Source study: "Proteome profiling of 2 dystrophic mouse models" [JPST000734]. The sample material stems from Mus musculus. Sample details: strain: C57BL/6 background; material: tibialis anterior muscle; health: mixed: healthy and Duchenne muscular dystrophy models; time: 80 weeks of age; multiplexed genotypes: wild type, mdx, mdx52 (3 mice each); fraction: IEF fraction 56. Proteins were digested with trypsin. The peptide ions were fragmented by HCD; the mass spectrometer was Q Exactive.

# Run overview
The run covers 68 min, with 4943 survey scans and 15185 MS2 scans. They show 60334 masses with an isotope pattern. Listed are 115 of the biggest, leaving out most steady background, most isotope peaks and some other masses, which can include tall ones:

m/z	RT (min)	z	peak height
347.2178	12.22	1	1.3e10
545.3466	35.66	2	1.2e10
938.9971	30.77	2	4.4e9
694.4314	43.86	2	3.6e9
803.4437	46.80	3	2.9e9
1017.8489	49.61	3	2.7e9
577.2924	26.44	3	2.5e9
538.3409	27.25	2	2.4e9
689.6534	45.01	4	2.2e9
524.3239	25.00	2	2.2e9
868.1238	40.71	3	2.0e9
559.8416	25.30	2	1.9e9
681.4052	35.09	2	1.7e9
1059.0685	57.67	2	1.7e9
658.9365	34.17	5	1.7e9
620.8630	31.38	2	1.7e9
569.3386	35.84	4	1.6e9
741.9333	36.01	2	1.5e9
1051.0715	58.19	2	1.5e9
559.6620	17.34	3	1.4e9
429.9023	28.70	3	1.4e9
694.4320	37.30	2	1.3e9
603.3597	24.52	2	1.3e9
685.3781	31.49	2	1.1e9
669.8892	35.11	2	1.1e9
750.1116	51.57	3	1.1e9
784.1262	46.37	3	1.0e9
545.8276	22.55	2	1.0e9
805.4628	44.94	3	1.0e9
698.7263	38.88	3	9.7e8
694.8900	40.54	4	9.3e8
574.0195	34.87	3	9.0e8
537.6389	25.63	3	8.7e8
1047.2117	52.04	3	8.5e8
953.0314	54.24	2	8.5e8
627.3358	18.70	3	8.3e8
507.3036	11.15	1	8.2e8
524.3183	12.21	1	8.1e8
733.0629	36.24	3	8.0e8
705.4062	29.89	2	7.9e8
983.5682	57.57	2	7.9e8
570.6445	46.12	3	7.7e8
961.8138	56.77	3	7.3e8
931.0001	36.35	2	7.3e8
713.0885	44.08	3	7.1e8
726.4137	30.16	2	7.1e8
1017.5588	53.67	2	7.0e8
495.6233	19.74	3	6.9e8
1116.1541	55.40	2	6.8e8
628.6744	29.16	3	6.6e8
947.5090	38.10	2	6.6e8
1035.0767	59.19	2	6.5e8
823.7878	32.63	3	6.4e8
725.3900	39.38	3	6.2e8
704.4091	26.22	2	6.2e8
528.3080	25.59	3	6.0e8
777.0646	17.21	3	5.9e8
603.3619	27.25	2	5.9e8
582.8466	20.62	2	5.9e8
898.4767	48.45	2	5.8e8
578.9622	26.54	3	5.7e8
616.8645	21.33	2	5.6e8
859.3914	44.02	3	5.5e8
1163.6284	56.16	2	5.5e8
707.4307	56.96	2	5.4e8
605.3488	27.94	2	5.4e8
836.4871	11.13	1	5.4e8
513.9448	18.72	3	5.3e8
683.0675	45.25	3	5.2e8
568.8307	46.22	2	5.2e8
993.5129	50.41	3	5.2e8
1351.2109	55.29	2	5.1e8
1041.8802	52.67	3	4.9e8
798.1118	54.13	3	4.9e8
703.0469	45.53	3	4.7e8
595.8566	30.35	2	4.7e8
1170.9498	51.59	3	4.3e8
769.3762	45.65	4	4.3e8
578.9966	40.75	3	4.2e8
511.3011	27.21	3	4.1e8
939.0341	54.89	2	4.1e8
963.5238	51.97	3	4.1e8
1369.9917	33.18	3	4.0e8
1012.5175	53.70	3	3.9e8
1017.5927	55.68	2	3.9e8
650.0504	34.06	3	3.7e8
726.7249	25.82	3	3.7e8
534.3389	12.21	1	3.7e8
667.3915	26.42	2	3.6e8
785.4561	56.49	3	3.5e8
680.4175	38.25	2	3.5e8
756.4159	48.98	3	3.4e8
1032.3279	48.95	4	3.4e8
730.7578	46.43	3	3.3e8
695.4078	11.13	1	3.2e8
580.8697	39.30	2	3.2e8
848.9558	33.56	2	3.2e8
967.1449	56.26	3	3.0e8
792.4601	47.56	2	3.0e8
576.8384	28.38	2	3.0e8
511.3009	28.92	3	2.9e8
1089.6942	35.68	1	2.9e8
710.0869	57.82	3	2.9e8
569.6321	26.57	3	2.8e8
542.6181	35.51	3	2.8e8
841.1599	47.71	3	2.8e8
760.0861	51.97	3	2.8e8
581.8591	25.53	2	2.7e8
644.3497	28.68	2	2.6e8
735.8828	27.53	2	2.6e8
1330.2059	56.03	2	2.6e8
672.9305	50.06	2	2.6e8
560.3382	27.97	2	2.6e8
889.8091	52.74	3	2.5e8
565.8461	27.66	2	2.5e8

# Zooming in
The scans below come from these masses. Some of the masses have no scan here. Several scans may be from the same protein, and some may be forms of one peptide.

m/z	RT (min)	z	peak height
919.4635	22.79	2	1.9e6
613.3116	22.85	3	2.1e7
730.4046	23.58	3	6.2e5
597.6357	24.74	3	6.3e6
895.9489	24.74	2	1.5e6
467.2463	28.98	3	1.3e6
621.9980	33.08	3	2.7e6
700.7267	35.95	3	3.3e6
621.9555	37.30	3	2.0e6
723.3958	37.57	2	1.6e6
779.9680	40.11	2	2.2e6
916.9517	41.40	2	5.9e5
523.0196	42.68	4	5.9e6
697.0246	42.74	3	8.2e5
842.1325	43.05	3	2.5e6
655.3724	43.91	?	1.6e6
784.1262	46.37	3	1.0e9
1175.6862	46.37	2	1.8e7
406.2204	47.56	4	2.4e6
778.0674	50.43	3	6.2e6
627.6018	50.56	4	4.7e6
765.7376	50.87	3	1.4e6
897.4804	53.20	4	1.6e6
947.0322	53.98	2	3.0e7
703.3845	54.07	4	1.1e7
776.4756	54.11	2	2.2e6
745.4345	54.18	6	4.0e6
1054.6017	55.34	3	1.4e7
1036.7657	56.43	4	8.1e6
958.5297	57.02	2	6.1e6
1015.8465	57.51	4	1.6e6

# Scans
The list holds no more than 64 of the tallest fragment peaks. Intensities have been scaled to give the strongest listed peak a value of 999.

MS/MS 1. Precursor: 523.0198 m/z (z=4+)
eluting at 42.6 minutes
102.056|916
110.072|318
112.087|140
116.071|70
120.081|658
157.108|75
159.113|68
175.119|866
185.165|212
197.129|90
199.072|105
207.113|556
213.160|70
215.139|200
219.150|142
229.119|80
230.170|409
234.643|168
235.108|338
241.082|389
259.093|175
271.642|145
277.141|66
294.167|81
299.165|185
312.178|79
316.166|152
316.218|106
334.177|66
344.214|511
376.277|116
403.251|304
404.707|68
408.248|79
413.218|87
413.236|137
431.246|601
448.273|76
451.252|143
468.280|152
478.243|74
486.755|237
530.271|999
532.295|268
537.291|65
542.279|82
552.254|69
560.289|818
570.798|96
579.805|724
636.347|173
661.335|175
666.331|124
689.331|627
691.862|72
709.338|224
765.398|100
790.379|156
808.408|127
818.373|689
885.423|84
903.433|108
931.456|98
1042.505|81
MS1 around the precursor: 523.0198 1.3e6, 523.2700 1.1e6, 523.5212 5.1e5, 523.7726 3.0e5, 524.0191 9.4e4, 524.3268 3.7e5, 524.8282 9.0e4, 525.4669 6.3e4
Peptide call: [+229.1629]-NSEEEIVSFVEEHRR - high
From: Calsequestrin-1 (Casq1, O09165)
Explained peaks:
102.056: Imm-E
110.072: Imm-H
112.087: Imm-R-NH3
120.081: Imm-F
157.108: y1-H2O
175.119: y1
185.165: int. IV-CO
207.113: int. SF-CO
213.160: int. IV
229.119: int. VE
230.170: tag ion
234.643: y3++
235.108: int. SF
241.082: int. EE-H2O
259.093: int. EE
294.167: int. HR
299.165: y4++
316.166: int. VSF-H2O
316.218: a1
334.177: int. VSF
344.214: b1
403.251: a2
404.707: y6-NH3++
413.218: y6++
413.236: b2-H2O
431.246: b2
451.252: y3-NH3
468.280: y3
478.243: y7-NH3++
486.755: y7++
530.271: y8++
532.295: a3
542.279: b3-H2O
552.254: int. EEHR
560.289: b3
570.798: y9-H2O++
579.805: y9++
636.347: y10++
661.335: a4
689.331: b4
691.862: y11-H2O++
709.338: y5-NH3
790.379: a5
808.408: y6-NH3
818.373: b5
931.456: b6
1042.505: y8-NH3

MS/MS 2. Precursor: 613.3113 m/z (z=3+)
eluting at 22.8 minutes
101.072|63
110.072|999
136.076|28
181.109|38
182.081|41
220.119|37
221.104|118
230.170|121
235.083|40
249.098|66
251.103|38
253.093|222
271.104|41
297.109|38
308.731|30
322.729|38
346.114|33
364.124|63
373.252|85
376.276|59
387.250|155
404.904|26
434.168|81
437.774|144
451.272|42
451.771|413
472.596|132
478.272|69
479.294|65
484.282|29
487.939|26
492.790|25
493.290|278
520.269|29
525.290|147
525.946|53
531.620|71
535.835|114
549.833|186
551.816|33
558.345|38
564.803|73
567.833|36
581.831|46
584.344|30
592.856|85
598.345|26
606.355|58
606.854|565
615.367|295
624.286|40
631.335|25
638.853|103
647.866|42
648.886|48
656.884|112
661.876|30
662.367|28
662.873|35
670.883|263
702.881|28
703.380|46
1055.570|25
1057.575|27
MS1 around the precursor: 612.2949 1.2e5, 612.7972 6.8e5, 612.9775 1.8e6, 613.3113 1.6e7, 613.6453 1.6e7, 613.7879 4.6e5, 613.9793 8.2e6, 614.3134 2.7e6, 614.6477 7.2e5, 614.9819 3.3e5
Peptide call: [+229.1629]-GK[+229.1629]EEM[+15.9949]LNQHDY - high
From: Alpha-actinin-3 (Actn3, O88990)
Explained peaks:
101.072: Imm-Q
110.072: Imm-H
136.076: Imm-Y
182.081: y1
230.170: tag ion
297.109: y2
322.729: b2++
387.250: b3++
434.168: y3
451.771: b4++
525.290: b5++
581.831: b6++
638.853: b7++
702.881: b8++
703.380: b8++ 13C

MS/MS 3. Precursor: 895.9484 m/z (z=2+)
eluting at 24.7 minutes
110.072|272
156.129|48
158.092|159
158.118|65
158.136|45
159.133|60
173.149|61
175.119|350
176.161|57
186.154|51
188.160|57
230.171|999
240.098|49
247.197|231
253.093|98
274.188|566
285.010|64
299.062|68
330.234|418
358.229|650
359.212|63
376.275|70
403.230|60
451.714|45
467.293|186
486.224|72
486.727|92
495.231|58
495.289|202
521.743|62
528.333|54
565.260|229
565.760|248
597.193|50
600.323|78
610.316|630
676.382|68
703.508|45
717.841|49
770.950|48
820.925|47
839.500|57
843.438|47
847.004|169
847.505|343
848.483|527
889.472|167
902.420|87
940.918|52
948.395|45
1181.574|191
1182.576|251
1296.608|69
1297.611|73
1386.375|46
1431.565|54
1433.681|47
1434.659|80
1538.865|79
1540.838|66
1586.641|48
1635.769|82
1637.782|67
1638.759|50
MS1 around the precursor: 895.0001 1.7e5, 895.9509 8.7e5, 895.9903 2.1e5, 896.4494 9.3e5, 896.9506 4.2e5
Peptide call: [+229.1629]-QHDYESASLQEVR - high
From: Alpha-actinin-3 (Actn3, O88990)
Explained peaks:
110.072: Imm-H
158.092: y1-NH3
175.119: y1
230.171: tag ion
253.093: int. HD
274.188: y2
330.234: a1
358.229: b1
403.230: y3
467.293: a2
486.224: b6-H2O++
495.231: b6++
495.289: b2
521.743: b7-H2O++
565.260: b8-H2O++
565.760: b8-H2O++ 13C
610.316: b3
889.472: y8
902.420: b5
1181.574: y10
1182.576: y10 13C
1296.608: y11
1297.611: y11 13C
1433.681: y12

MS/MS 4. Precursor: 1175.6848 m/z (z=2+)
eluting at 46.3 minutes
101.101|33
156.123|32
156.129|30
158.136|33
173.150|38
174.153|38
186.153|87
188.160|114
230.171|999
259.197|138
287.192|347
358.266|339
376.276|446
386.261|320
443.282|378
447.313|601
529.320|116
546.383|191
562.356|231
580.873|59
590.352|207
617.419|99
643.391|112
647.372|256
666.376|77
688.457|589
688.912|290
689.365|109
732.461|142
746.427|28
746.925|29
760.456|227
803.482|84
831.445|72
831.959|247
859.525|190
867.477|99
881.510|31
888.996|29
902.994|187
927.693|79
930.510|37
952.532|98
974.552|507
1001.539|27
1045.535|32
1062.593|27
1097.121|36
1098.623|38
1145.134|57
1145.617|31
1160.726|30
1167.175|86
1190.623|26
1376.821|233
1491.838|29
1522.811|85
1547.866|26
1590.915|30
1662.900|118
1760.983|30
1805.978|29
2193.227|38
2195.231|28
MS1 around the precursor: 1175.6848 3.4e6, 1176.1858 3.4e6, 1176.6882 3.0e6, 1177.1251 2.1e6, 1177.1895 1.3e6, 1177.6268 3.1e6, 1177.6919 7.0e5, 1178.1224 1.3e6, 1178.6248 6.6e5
Peptide call: [+229.1629]-GVGFGLVDSEK[+229.1629]DAAVAK[+229.1629] - high
From: Calsequestrin-1 (Casq1, O09165)
Explained peaks:
230.171: tag ion
259.197: a1
287.192: b1
358.266: a2
376.276: y1
386.261: b2
443.282: b3
447.313: y2
546.383: y3
562.356: a4
590.352: b4
617.419: y4
647.372: b5
688.457: y5
688.912: y9++
689.365: int. DSEK[+229.1629]
732.461: a6
746.427: y10++
746.925: y10++ 13C
760.456: b6
803.482: y6
831.959: b12++
859.525: b7
867.477: b13++
902.994: b14++
952.532: b15++
974.552: b8
1167.175: prec-NH3++
1190.623: b10
1376.821: y9
1491.838: y10
1590.915: y11
1662.900: b12

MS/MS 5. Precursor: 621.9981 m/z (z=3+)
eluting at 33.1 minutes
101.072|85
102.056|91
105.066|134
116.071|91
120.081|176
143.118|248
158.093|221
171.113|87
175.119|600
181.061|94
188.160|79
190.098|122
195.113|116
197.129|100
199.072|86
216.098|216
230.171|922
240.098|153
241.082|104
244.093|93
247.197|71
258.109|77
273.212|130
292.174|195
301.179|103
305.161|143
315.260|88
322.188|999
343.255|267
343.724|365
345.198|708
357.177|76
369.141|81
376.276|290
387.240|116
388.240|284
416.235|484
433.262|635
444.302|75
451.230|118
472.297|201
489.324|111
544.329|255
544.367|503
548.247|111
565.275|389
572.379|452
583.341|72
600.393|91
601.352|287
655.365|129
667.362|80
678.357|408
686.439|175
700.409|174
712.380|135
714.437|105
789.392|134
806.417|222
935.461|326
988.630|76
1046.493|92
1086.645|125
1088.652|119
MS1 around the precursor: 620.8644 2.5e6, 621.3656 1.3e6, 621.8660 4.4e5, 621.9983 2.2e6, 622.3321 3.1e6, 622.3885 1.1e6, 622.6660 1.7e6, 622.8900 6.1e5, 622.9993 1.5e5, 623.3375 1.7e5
Peptide call: DAK[+229.1629]GLSQEQLNEFR - high
From: Alpha-actinin-3 (Actn3, O88990)
Explained peaks:
101.072: Imm-Q
102.056: Imm-E
120.081: Imm-F
158.093: y1-NH3
175.119: y1
230.171: tag ion
292.174: b4-H2O++
301.179: b4++
305.161: y2-NH3
322.188: y2
357.177: int. LNE
451.230: y3
544.329: b3
548.247: y4-NH3
565.275: y4
583.341: b4-H2O
601.352: b4
678.357: y5
686.439: a5
714.437: b5
789.392: y6-NH3
806.417: y6
935.461: y7
1046.493: y8-NH3

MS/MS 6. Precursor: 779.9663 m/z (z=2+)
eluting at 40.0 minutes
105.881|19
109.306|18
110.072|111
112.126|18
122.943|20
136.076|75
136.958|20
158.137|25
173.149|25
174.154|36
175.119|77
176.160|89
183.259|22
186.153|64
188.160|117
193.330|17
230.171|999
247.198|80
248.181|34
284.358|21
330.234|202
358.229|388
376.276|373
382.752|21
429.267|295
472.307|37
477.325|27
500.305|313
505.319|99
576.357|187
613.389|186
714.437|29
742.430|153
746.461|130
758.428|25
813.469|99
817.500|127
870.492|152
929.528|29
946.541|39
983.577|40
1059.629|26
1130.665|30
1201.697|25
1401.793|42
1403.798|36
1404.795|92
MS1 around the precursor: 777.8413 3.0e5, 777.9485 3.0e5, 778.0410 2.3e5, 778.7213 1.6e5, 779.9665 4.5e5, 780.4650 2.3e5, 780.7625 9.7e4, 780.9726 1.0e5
Peptide call: [+229.1629]-QAALEAGLAEK[+229.1629] - high
From: Valine--tRNA ligase, mitochondrial (Vars2, Q3U2A8)
Explained peaks:
230.171: tag ion
330.234: a1
358.229: b1
376.276: y1
429.267: b2
472.307: a3
500.305: b3
505.319: y2
576.357: y3
613.389: b4
714.437: a5
742.430: b5
746.461: y5
813.469: b6
817.500: y6
870.492: b7
946.541: y7
983.577: b8
1059.629: y8
1130.665: y9
1201.697: y10

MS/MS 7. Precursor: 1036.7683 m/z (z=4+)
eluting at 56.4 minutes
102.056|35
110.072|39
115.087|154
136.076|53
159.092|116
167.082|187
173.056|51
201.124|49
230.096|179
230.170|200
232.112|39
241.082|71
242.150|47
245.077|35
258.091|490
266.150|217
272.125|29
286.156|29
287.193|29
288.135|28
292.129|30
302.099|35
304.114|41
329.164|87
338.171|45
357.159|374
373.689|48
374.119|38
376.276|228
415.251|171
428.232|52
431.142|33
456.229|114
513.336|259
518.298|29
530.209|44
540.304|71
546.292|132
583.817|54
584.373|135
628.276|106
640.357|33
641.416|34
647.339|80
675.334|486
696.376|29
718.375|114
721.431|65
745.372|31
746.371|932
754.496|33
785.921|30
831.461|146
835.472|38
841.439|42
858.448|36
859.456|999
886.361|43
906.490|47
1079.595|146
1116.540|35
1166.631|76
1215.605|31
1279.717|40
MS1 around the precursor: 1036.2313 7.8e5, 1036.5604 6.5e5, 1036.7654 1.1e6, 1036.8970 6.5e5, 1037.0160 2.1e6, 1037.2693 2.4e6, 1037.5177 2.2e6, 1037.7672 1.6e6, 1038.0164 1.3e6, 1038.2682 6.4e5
Peptide call: [+229.1629]-GQMEAIPC[+57.0215]VVGDEEVWTSDIQYQLSPFNHAHK[+229.1629] - high
From: Delta-1-pyrroline-5-carboxylate dehydrogenase, mitochondrial (Aldh4a1, Q8CHT0)
Explained peaks:
102.056: Imm-E
110.072: Imm-H
136.076: Imm-Y
159.092: Imm-W
173.056: int. GD
201.124: int. LS
230.096: int. PC[+57.0215]-CO
230.170: tag ion
242.150: int. IQ
245.077: int. DE
258.091: int. PC[+57.0215]
272.125: int. VGD
286.156: int. VW
287.193: b1
288.135: int. WT
292.129: int. QY
302.099: int. GDE
304.114: int. TSD
357.159: int. PC[+57.0215]V
374.119: int. DEE
376.276: y1
415.251: b2
431.142: int. GDEE
456.229: int. PC[+57.0215]VV
513.336: y2
518.298: a3
540.304: y7++
546.292: b3
583.817: y8++
584.373: y3
628.276: int. PC[+57.0215]VVGD
640.357: y9++
647.339: a4
675.334: b4
718.375: a5
721.431: y4
746.371: b5
785.921: y11++
831.461: a6
835.472: y5
841.439: b6-H2O
859.456: b6
906.490: y13++
1079.595: y7
1116.540: b8
1166.631: y8
1215.605: b9
1279.717: y9

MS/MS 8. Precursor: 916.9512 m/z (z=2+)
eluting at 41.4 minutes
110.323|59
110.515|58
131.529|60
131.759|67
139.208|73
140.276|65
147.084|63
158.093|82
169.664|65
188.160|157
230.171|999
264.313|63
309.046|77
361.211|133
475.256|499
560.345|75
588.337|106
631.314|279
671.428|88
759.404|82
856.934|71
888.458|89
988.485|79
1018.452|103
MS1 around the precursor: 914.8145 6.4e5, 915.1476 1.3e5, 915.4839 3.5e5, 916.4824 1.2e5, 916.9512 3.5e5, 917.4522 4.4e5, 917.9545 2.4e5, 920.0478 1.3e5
Peptide call: [+229.1629]-MNINGQWEGEVNGR - fairly high
From: Crk-like protein (Crkl, P47941)
Explained peaks:
158.093: y1-NH3
230.171: tag ion
361.211: b1
475.256: b2
560.345: a3
588.337: b3
631.314: y6
759.404: b5

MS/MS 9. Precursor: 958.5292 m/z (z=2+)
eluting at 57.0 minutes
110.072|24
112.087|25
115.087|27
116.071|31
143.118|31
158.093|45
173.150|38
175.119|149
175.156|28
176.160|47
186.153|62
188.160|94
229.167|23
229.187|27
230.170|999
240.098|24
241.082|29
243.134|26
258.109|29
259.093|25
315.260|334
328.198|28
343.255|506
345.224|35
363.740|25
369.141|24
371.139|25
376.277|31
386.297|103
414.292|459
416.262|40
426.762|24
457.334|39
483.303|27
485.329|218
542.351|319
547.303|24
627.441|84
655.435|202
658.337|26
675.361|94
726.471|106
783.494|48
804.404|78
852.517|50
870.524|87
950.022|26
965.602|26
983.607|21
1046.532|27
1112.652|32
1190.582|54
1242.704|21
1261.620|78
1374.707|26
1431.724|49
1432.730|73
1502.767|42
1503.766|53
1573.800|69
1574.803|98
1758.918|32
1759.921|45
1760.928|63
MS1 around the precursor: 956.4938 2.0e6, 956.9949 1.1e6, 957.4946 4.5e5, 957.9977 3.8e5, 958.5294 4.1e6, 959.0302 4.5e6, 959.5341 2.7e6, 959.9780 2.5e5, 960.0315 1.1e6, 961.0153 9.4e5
Peptide call: [+229.1629]-LAAGLAGSLEEQMAGLR - high
From: Alpha-actinin-3 (Actn3, O88990)
Explained peaks:
112.087: Imm-R-NH3
158.093: y1-NH3
175.119: y1
230.170: tag ion
240.098: int. EQ-H2O
241.082: int. EE-H2O
243.134: int. LE
258.109: int. EQ
259.093: int. EE
315.260: a1
328.198: y3-NH3
343.255: b1
345.224: y3
386.297: a2
414.292: b2
416.262: y4
457.334: a3
485.329: b3
542.351: b4
547.303: y5
627.441: a5
655.435: b5
658.337: y6-NH3
675.361: y6
726.471: b6
783.494: b7
804.404: y7
852.517: b8-H2O
870.524: b8
950.022: prec-NH3++
965.602: b9-H2O
983.607: b9
1046.532: y9
1112.652: b10
1190.582: y11
1261.620: y12
1374.707: y13
1431.724: y14
1432.730: y14 13C
1502.767: y15
1503.766: y15 13C
1573.800: y16
1574.803: y16 13C

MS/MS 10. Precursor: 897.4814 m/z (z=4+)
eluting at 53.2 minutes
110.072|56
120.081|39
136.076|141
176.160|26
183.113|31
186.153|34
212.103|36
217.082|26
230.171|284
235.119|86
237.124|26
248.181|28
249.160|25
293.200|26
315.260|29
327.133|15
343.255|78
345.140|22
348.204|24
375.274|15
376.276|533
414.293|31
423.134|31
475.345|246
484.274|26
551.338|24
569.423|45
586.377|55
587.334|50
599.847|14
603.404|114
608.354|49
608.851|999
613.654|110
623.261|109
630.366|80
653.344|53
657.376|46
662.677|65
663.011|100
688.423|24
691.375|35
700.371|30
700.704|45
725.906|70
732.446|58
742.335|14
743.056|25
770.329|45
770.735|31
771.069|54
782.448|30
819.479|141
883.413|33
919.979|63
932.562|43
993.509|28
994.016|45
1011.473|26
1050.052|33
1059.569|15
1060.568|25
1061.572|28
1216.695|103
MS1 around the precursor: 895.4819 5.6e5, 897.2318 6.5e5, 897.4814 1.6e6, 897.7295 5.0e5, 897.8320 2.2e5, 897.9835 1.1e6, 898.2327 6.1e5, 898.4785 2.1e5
Peptide call: [+229.1629]-LATDK[+229.1629]NDPHLC[+57.0215]DFIETYYLSEQVK[+229.1629] - fairly high
From: Ferritin heavy chain (Fth1, P09528)
Explained peaks:
110.072: Imm-H
120.081: Imm-F
136.076: Imm-Y
217.082: int. TD
230.171: tag ion
235.119: int. PH
315.260: a1
327.133: int. YY
343.255: b1
345.140: int. SEQ
348.204: int. PHL
376.276: y1
414.293: b2
423.134: int. C[+57.0215]DF
475.345: y2
484.274: b9+++
551.338: b6++
586.377: y3-NH3
587.334: int. DK[+229.1629]N
599.847: b7-H2O++
603.404: y3
608.851: b7++
613.654: b12+++
623.261: int. PHLC[+57.0215]D
630.366: b4
657.376: b8++
662.677: b13+++
663.011: b13+++ 13C
700.371: b14+++
700.704: b14+++ 13C
725.906: b9++
732.446: y4
770.329: int. PHLC[+57.0215]DF
782.448: b10++
819.479: y5
919.979: b12++
932.562: y6
993.509: b13++
994.016: b13++ 13C
1050.052: b14++
1216.695: b7

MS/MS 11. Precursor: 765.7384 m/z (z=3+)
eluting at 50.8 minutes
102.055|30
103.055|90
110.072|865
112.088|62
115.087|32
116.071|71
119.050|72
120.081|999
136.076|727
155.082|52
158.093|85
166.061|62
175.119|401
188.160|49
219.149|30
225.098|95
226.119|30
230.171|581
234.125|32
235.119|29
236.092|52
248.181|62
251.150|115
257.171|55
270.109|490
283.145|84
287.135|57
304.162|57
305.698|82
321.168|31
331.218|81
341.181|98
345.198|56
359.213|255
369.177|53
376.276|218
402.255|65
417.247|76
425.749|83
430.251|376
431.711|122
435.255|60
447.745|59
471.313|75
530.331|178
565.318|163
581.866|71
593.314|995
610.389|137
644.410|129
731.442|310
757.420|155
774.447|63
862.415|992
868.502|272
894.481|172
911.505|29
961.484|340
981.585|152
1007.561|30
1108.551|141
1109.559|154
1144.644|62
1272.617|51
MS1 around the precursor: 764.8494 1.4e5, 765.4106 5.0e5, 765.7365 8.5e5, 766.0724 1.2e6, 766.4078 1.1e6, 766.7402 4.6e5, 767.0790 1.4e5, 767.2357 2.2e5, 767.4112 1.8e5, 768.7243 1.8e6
Peptide call: [+229.1629]-EAYPGDVFYLHSR[+0.9840]LLER - low
From: ATP synthase F(1) complex subunit alpha, mitochondrial (Atp5f1a, Q03265), if the peptide is right
Explained peaks:
102.055: Imm-E
110.072: Imm-H
112.088: Imm-R-NH3
120.081: Imm-F
136.076: Imm-Y
155.082: int. PG
158.093: y1-NH3
175.119: y1
225.098: int. HS
230.171: tag ion
251.150: int. LH
270.109: int. PGD
287.135: y2-NH3
304.162: y2
331.218: a1
359.213: b1
369.177: int. PGDV
402.255: a2
417.247: y3
430.251: b2
447.745: y7-NH3++
530.331: y4
565.318: a3
593.314: b3
757.420: y6-NH3
774.447: y6
862.415: b6
894.481: y7-NH3
911.505: y7
961.484: b7
1007.561: y8-NH3
1108.551: b8
1109.559: b8 13C

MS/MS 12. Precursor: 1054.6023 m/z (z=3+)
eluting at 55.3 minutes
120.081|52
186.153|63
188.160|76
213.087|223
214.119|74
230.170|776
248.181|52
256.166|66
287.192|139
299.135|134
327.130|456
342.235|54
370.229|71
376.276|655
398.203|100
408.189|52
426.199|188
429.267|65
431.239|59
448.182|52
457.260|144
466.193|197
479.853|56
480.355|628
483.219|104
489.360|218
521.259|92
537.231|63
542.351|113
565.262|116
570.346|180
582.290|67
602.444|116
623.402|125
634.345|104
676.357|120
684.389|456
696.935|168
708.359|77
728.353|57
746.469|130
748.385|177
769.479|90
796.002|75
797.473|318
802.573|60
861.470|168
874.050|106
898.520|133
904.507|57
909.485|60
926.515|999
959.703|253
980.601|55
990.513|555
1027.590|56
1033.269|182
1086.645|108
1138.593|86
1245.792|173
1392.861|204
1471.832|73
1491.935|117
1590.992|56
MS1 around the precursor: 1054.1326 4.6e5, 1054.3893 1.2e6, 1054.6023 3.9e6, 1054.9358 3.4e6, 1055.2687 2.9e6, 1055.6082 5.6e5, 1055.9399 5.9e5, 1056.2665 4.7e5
Peptide call: [+229.1629]-GM[+15.9949]SLNLEPDNVGVVVFGNDK[+229.1629]LIK[+229.1629] - high
From: ATP synthase F(1) complex subunit alpha, mitochondrial (Atp5f1a, Q03265)
Explained peaks:
120.081: Imm-F
213.087: int. PD
214.119: int. NV
230.170: tag ion
256.166: int. VGV
287.192: b1
327.130: int. PDN
370.229: b2-CH4SO
376.276: y1
426.199: int. PDNV
457.260: b3-CH4SO
480.355: y4++
483.219: int. PDNVG
489.360: y2
521.259: b3
570.346: b4-CH4SO
582.290: int. PDNVGV
602.444: y3
623.402: y7++
634.345: b4
684.389: b5-CH4SO
696.935: y8++
746.469: y9++
748.385: b5
796.002: y10++
797.473: b6-CH4SO
861.470: b6
874.050: y12++
926.515: b7-CH4SO
959.703: y4
980.601: y14++
990.513: b7
1033.269: prec-CH4SO+++
1086.645: y16++
1138.593: b9-CH4SO
1245.792: y7
1392.861: y8
1491.935: y9
1590.992: y10

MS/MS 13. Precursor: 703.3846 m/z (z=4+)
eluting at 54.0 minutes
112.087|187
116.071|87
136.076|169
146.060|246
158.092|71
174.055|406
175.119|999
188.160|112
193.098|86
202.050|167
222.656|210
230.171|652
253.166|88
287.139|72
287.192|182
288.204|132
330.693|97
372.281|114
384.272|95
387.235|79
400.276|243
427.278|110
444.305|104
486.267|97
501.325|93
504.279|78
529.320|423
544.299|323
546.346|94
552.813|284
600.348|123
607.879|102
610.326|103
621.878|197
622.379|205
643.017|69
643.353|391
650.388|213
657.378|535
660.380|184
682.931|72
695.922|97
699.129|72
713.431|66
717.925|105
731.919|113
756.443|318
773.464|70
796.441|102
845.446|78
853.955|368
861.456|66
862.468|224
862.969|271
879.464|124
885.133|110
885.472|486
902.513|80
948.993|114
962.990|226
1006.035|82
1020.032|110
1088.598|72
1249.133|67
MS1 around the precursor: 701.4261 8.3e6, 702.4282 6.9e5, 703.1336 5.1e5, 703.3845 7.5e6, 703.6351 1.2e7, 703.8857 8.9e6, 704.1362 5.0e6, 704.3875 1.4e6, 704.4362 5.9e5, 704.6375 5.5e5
Peptide call: [+229.1629]-GLEQVEK[+229.1629]GYEDW[+31.9898]LLSEIRR - fairly high
From: Alpha-actinin-3 (Actn3, O88990)
Explained peaks:
112.087: Imm-R-NH3
136.076: Imm-Y
158.092: y1-NH3
175.119: y1
222.656: y3++
230.171: tag ion
287.192: b1
330.693: y5++
372.281: a2
387.235: y6++
400.276: b2
427.278: y3-NH3
444.305: y3
486.267: int. SEIR
501.325: a3
529.320: b3
544.299: y8-NH3++
552.813: y8++
610.326: y9++
621.878: b7++
622.379: b7++ 13C
643.353: y5-NH3
650.388: b8++
657.378: b4
660.380: y5
699.129: prec-NH3++++
731.919: b9++
756.443: b5
773.464: y6
796.441: b10++
845.446: b11-NH3++
853.955: b11++
879.464: b18+++
962.990: b12++

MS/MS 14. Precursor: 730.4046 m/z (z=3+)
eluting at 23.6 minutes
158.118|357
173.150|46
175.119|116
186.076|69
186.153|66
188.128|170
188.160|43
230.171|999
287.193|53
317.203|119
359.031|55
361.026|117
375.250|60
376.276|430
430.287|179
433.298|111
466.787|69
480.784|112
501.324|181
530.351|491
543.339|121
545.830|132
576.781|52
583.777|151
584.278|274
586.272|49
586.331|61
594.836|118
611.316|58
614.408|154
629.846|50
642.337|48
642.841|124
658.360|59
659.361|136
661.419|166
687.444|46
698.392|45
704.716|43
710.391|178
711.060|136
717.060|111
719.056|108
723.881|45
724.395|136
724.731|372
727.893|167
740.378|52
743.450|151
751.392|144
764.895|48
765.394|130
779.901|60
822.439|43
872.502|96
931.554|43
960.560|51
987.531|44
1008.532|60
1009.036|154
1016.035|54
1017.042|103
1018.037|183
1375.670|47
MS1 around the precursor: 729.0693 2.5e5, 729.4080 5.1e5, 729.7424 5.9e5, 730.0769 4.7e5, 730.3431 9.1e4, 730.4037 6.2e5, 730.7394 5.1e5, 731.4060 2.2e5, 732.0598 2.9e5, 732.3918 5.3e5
Peptide call: [+229.1629]-SLALEEEQRQDREK[+229.1629] - high
From: Protein-cysteine N-palmitoyltransferase HHAT-like protein (Hhatl, Q9D1G3)
Explained peaks:
230.171: tag ion
317.203: b1
376.276: y1
430.287: b2
501.324: b3
594.836: y7++
614.408: b4
659.361: y8++
661.419: y3
723.881: y9++
724.395: prec-H2O+++
724.731: prec-NH3+++
743.450: b5
764.895: b11++
872.502: b6

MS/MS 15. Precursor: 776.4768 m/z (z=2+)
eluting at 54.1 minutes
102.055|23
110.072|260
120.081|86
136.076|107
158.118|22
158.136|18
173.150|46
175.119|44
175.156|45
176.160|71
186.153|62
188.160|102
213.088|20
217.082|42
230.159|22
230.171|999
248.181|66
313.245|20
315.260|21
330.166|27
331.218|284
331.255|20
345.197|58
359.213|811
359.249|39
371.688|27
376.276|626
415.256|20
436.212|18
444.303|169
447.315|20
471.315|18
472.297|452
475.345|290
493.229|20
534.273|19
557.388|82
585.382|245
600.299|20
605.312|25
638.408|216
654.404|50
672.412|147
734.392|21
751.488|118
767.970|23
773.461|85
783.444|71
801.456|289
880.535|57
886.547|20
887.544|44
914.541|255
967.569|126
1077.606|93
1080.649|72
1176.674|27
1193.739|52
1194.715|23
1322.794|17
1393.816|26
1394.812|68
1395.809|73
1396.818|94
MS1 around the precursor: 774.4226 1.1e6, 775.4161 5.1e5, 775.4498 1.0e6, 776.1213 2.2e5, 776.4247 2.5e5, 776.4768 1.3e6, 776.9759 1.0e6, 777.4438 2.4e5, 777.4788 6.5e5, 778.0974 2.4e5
Peptide call: [+229.1629]-ELLSELYVK[+229.1629] - high
From: Phosphorylase b kinase regulatory subunit alpha, skeletal muscle isoform (Phka1, P18826)
Explained peaks:
102.055: Imm-E
136.076: Imm-Y
217.082: int. SE
230.171: tag ion
330.166: int. LSE
331.218: a1
359.213: b1
359.249: y1-NH3
376.276: y1
444.303: a2
472.297: b2
475.345: y2
493.229: int. SELY
557.388: a3
585.382: b3
638.408: y3
654.404: b4-H2O
672.412: b4
751.488: y4
773.461: a5
783.444: b5-H2O
801.456: b5
880.535: y5
886.547: a6
914.541: b6
967.569: y6
1077.606: b7
1080.649: y7
1176.674: b8
1193.739: y8

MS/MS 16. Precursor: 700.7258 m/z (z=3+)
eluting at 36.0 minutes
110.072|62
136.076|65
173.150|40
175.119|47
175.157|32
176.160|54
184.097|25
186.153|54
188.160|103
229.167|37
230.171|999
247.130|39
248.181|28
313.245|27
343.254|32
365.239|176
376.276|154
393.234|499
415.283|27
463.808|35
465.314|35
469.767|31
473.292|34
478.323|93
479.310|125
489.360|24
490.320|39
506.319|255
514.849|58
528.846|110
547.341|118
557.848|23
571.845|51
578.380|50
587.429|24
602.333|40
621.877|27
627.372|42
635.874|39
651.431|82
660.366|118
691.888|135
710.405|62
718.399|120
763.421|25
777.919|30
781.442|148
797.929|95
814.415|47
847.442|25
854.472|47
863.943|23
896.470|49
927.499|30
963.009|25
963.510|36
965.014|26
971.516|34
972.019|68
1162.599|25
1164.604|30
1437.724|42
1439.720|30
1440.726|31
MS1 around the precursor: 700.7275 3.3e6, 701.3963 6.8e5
Peptide call: [+229.1629]-YLPDEK[+229.1629]DAYGNK[+229.1629] - high
From: Proto-oncogene c-Rel (Rel, P15307)
Explained peaks:
136.076: Imm-Y
230.171: tag ion
365.239: a1
376.276: y1
393.234: b1
473.292: y2-NH3
478.323: a2
490.320: y2
506.319: b2
547.341: y3
602.333: int. DEK[+229.1629]
627.372: y7++
660.366: b7++
691.888: y8++
710.405: y4
718.399: b4
781.442: y5
797.929: y10++
814.415: int. PDEK[+229.1629]D
847.442: b5
854.472: y11++
896.470: y6

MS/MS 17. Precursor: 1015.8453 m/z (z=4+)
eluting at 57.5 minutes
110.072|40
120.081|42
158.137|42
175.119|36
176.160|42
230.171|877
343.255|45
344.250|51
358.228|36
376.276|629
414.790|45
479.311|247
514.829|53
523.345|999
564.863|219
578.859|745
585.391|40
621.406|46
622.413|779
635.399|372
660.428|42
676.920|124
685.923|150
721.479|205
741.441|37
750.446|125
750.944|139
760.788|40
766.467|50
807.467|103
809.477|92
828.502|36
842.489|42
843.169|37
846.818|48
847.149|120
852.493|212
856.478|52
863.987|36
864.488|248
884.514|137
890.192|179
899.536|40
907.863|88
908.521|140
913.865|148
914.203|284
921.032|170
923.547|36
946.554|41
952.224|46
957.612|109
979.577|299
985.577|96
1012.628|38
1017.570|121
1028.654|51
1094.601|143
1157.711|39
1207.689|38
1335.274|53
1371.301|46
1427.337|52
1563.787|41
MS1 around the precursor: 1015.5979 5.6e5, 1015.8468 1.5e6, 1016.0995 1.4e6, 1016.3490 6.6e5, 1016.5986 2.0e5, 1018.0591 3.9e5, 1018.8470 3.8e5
Peptide call: [+229.1629]-QK[+229.1629]LEAQLTENNIVK[+229.1629]EELALLDGSNVVFK[+229.1629] with an M+1 precursor - high
From: Prefoldin subunit 6 (Pfdn6, Q03958)
Explained peaks:
120.081: Imm-F
230.171: tag ion
358.228: b1
376.276: y1
414.790: b3++
479.311: b4++
514.829: b5++
523.345: y2
578.859: b6++
622.413: y3
635.399: b7++
676.920: b8-H2O++
685.923: b8++
721.479: y4
741.441: b9-H2O++
750.446: b9++
750.944: b9++ 13C
766.467: b14+++
807.467: b10++
809.477: b15+++
852.493: b16+++
864.488: b11++
890.192: b17+++
913.865: b18+++
914.203: b18+++ 13C
921.032: b12++
957.612: b4
979.577: y7
1028.654: b5
1094.601: y8
1207.689: y9

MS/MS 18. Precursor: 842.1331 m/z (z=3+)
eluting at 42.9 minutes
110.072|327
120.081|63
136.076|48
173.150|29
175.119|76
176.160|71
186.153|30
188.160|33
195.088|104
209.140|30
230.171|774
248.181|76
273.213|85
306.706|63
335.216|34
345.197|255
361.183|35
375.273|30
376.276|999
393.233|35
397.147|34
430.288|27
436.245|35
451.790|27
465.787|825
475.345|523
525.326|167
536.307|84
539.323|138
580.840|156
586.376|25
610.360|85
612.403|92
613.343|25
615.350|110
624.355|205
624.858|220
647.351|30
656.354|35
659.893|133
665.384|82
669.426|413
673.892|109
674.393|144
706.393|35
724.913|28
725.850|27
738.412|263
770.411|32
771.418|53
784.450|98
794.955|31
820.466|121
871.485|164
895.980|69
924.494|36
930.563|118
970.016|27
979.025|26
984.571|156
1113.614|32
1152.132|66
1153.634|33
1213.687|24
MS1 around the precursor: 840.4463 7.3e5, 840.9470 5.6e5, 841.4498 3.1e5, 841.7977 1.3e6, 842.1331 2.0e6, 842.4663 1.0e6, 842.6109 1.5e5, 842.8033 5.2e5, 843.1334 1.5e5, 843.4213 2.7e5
Peptide call: [+229.1629]-DLK[+229.1629]DFM[+15.9949]SVELSDGHVK[+229.1629] with an M+1 precursor - high
From: Laminin subunit alpha-2 (Lama2, Q60675)
Explained peaks:
110.072: Imm-H
120.081: Imm-F
195.088: int. GH
230.171: tag ion
306.706: y3++
335.216: y4++
345.197: b1
376.276: y1
397.147: int. SDGH
430.288: a2
436.245: y6++
465.787: b4++
475.345: y2
539.323: b5++
586.376: int. LK[+229.1629]D
612.403: y3
647.351: b7-H2O++
656.354: b7++
669.426: y4
770.411: b9++
784.450: y5
820.466: prec-CH4SO+++
871.485: y6
930.563: b4
984.571: y7
1113.614: y8

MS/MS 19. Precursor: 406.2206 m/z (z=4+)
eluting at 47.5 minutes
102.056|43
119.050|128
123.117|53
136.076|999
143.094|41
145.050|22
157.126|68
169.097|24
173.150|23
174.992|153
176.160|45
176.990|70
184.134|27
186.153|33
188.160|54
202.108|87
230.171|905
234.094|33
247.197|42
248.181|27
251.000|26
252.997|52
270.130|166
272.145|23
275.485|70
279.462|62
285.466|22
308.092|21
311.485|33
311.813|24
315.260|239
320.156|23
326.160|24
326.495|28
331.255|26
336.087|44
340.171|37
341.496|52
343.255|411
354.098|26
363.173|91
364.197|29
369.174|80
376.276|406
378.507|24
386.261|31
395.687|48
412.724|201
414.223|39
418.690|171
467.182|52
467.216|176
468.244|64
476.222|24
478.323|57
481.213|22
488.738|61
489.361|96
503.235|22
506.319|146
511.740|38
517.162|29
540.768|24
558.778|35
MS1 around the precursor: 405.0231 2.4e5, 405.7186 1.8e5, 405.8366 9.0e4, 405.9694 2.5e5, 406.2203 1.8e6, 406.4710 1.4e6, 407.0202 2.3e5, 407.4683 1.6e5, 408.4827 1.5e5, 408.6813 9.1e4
Peptide call: no confident match

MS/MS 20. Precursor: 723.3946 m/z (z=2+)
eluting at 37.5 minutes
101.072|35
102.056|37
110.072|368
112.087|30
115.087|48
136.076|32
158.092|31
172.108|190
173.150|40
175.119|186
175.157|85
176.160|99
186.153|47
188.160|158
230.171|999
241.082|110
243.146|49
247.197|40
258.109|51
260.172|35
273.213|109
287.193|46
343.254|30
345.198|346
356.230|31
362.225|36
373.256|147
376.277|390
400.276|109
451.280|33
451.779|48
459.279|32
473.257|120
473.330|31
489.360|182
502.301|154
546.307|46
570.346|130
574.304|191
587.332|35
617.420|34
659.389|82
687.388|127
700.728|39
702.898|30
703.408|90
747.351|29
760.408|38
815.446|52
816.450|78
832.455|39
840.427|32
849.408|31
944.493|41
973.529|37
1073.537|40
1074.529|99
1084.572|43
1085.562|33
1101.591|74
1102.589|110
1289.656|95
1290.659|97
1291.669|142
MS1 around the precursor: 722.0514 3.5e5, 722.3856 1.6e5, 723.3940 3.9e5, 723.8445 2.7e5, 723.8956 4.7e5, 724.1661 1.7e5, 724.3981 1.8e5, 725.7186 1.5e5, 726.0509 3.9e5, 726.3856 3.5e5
Peptide call: none found

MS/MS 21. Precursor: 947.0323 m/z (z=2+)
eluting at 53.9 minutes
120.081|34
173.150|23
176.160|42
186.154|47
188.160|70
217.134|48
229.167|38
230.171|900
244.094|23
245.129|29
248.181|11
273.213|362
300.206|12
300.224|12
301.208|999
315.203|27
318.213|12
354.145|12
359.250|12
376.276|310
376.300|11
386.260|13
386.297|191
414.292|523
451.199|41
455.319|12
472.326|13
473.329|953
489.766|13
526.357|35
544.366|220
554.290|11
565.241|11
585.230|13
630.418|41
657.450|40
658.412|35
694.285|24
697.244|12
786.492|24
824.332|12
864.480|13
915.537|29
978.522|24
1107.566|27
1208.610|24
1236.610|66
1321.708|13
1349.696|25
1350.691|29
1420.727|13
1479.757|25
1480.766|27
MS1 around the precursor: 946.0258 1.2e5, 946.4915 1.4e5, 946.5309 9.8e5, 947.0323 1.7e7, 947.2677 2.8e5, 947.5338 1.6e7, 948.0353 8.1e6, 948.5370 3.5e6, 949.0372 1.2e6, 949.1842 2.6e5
Peptide call: [+229.1629]-DLASHPEQELAPK[+229.1629] - very low or [+229.1629]-DLASHPQEELAPK[+229.1629] - very low
These differ by one swap of neighbours.
From: Solute carrier family 38 member 10 (Slc38a10, Q5I012), if the peptide is right
Explained peaks (first sequence):
230.171: tag ion
359.250: y1-NH3
376.276: y1
455.319: y2-H2O
473.329: y2
526.357: y3-H2O
544.366: y3
554.290: b8++
657.450: y4
786.492: y5
1107.566: b8
1208.610: a9
1236.610: b9
1349.696: b10
1350.691: b10 13C
1420.727: b11

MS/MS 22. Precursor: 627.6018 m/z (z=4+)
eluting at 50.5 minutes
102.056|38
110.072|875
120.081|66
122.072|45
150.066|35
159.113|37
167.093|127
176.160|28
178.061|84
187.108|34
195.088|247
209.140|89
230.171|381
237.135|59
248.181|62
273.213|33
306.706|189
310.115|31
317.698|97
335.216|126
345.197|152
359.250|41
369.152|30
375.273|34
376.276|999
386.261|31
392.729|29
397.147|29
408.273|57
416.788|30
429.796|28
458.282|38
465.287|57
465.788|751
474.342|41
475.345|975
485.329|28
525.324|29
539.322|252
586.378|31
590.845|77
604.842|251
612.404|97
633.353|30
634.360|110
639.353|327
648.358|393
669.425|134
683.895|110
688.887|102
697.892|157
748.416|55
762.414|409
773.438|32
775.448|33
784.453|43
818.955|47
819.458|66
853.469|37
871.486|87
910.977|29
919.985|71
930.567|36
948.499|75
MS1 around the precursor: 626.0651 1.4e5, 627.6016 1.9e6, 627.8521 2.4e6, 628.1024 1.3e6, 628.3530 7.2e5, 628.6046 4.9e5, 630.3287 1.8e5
Peptide call: [+229.1629]-DLK[+229.1629]DFMSVELSDGHVK[+229.1629] - high
From: Laminin subunit alpha-2 (Lama2, Q60675)
Explained peaks:
102.056: Imm-E
110.072: Imm-H
120.081: Imm-F
159.113: int. SV-CO
167.093: int. GH-CO
187.108: int. SV
195.088: int. GH
209.140: int. HV-CO
230.171: tag ion
237.135: int. HV
306.706: y3++
310.115: int. DGH
335.216: y4++
345.197: b1
359.250: y1-NH3
376.276: y1
392.729: y5++
397.147: int. SDGH
408.273: b3++
458.282: b2
465.788: b4++
475.345: y2
539.322: b5++
586.378: int. LK[+229.1629]D
604.842: b6++
612.404: y3
639.353: b7-H2O++
648.358: b7++
669.425: y4
688.887: b8-H2O++
697.892: b8++
762.414: b9++
784.453: y5
818.955: b10++
819.458: b10++ 13C
853.469: y6-H2O
871.486: y6
910.977: b12-H2O++
919.985: b12++
930.567: b4
948.499: b13++

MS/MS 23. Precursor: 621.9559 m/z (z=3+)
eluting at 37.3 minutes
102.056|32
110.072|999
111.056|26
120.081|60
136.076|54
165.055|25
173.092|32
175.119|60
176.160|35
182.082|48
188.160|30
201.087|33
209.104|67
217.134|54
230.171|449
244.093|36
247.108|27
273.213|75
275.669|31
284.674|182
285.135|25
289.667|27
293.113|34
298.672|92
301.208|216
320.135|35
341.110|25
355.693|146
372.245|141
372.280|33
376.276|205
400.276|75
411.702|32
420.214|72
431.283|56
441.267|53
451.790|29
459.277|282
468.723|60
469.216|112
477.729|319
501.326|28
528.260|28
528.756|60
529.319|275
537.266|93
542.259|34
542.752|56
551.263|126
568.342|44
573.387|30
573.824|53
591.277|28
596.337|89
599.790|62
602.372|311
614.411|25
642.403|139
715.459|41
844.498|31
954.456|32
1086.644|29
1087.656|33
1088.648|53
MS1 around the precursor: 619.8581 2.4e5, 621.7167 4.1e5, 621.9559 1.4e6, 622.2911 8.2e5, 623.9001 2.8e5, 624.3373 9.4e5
Peptide call: [+229.1629]-AASHNEDFPFHAEY - high
From: aldose reductase (Akr1b10, Q8BIV6)
Explained peaks:
102.056: Imm-E
110.072: Imm-H
120.081: Imm-F
136.076: Imm-Y
173.092: int. AE-CO
182.082: y1
201.087: int. AE
209.104: int. HA
230.171: tag ion
244.093: int. NE
273.213: a1
285.135: int. FH
289.667: b4-H2O++
293.113: y2-H2O
298.672: b4++
301.208: b1
355.693: b5++
372.245: b2
411.702: b6-NH3++
420.214: b6++
431.283: a3
441.267: b3-H2O
459.277: b3
468.723: b7-H2O++
469.216: b7-NH3++
477.729: b7++
542.259: b8-H2O++
542.752: b8-NH3++
551.263: b8++
568.342: a4
591.277: b9-NH3++
596.337: b4
599.790: b9++
954.456: b7

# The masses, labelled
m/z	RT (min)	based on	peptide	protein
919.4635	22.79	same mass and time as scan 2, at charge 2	[+229.1629]-GK[+229.1629]EEM[+15.9949]LNQHDY	Actn3
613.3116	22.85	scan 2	[+229.1629]-GK[+229.1629]EEM[+15.9949]LNQHDY	Actn3
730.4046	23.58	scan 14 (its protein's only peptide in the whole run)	[+229.1629]-SLALEEEQRQDREK[+229.1629]	Hhatl (rests on one peptide)
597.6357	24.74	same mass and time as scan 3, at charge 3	[+229.1629]-QHDYESASLQEVR	Actn3
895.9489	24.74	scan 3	[+229.1629]-QHDYESASLQEVR	Actn3
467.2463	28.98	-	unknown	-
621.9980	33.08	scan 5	DAK[+229.1629]GLSQEQLNEFR	Actn3
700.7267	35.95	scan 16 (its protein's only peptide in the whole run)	[+229.1629]-YLPDEK[+229.1629]DAYGNK[+229.1629]	Rel (rests on one peptide)
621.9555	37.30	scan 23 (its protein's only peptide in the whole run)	[+229.1629]-AASHNEDFPFHAEY	Akr1b10 (rests on one peptide)
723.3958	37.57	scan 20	unknown	-
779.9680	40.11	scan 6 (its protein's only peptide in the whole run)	[+229.1629]-QAALEAGLAEK[+229.1629]	Vars2 (rests on one peptide)
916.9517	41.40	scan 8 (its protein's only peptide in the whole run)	[+229.1629]-MNINGQWEGEVNGR	Crkl (rests on one peptide)
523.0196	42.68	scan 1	[+229.1629]-NSEEEIVSFVEEHRR	Casq1
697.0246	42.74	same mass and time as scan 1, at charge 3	[+229.1629]-NSEEEIVSFVEEHRR	Casq1
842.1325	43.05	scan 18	[+229.1629]-DLK[+229.1629]DFM[+15.9949]SVELSDGHVK[+229.1629] with an M+1 precursor	Lama2
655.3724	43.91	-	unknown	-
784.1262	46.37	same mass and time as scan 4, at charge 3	[+229.1629]-GVGFGLVDSEK[+229.1629]DAAVAK[+229.1629]	Casq1
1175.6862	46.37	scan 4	[+229.1629]-GVGFGLVDSEK[+229.1629]DAAVAK[+229.1629]	Casq1
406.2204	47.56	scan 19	unknown	-
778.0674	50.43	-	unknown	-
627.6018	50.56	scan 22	[+229.1629]-DLK[+229.1629]DFMSVELSDGHVK[+229.1629]	Lama2
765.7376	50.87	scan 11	[+229.1629]-EAYPGDVFYLHSR[+0.9840]LLER (uncertain)	Atp5f1a, if the peptide is right
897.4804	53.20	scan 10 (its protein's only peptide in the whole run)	[+229.1629]-LATDK[+229.1629]NDPHLC[+57.0215]DFIETYYLSEQVK[+229.1629]	Fth1 (rests on one peptide)
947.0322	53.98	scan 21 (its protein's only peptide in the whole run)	[+229.1629]-DLASHPEQELAPK[+229.1629] (only a guess)	Slc38a10, if the peptide is right (rests on one peptide)
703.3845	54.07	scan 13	[+229.1629]-GLEQVEK[+229.1629]GYEDW[+31.9898]LLSEIRR	Actn3
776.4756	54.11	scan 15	[+229.1629]-ELLSELYVK[+229.1629]	Phka1
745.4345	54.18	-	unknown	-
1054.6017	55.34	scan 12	[+229.1629]-GM[+15.9949]SLNLEPDNVGVVVFGNDK[+229.1629]LIK[+229.1629]	Atp5f1a
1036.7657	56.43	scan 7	[+229.1629]-GQMEAIPC[+57.0215]VVGDEEVWTSDIQYQLSPFNHAHK[+229.1629]	Aldh4a1
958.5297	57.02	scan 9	[+229.1629]-LAAGLAGSLEEQMAGLR	Actn3
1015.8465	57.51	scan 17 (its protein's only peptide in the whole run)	[+229.1629]-QK[+229.1629]LEAQLTENNIVK[+229.1629]EELALLDGSNVVFK[+229.1629] with an M+1 precursor	Pfdn6 (rests on one peptide)

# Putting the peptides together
- Scans 1 and 4: 2 peptides of Calsequestrin-1 (Casq1, O09165). These scans cover residues 103-119 and 247-261 of its 405 residues.
- Scans 2, 3, 5, 9 and 13: 5 peptides of Alpha-actinin-3 (Actn3, O88990). These scans cover residues 383-401, 425-444, 669-685 and 752-765 of its 900 residues.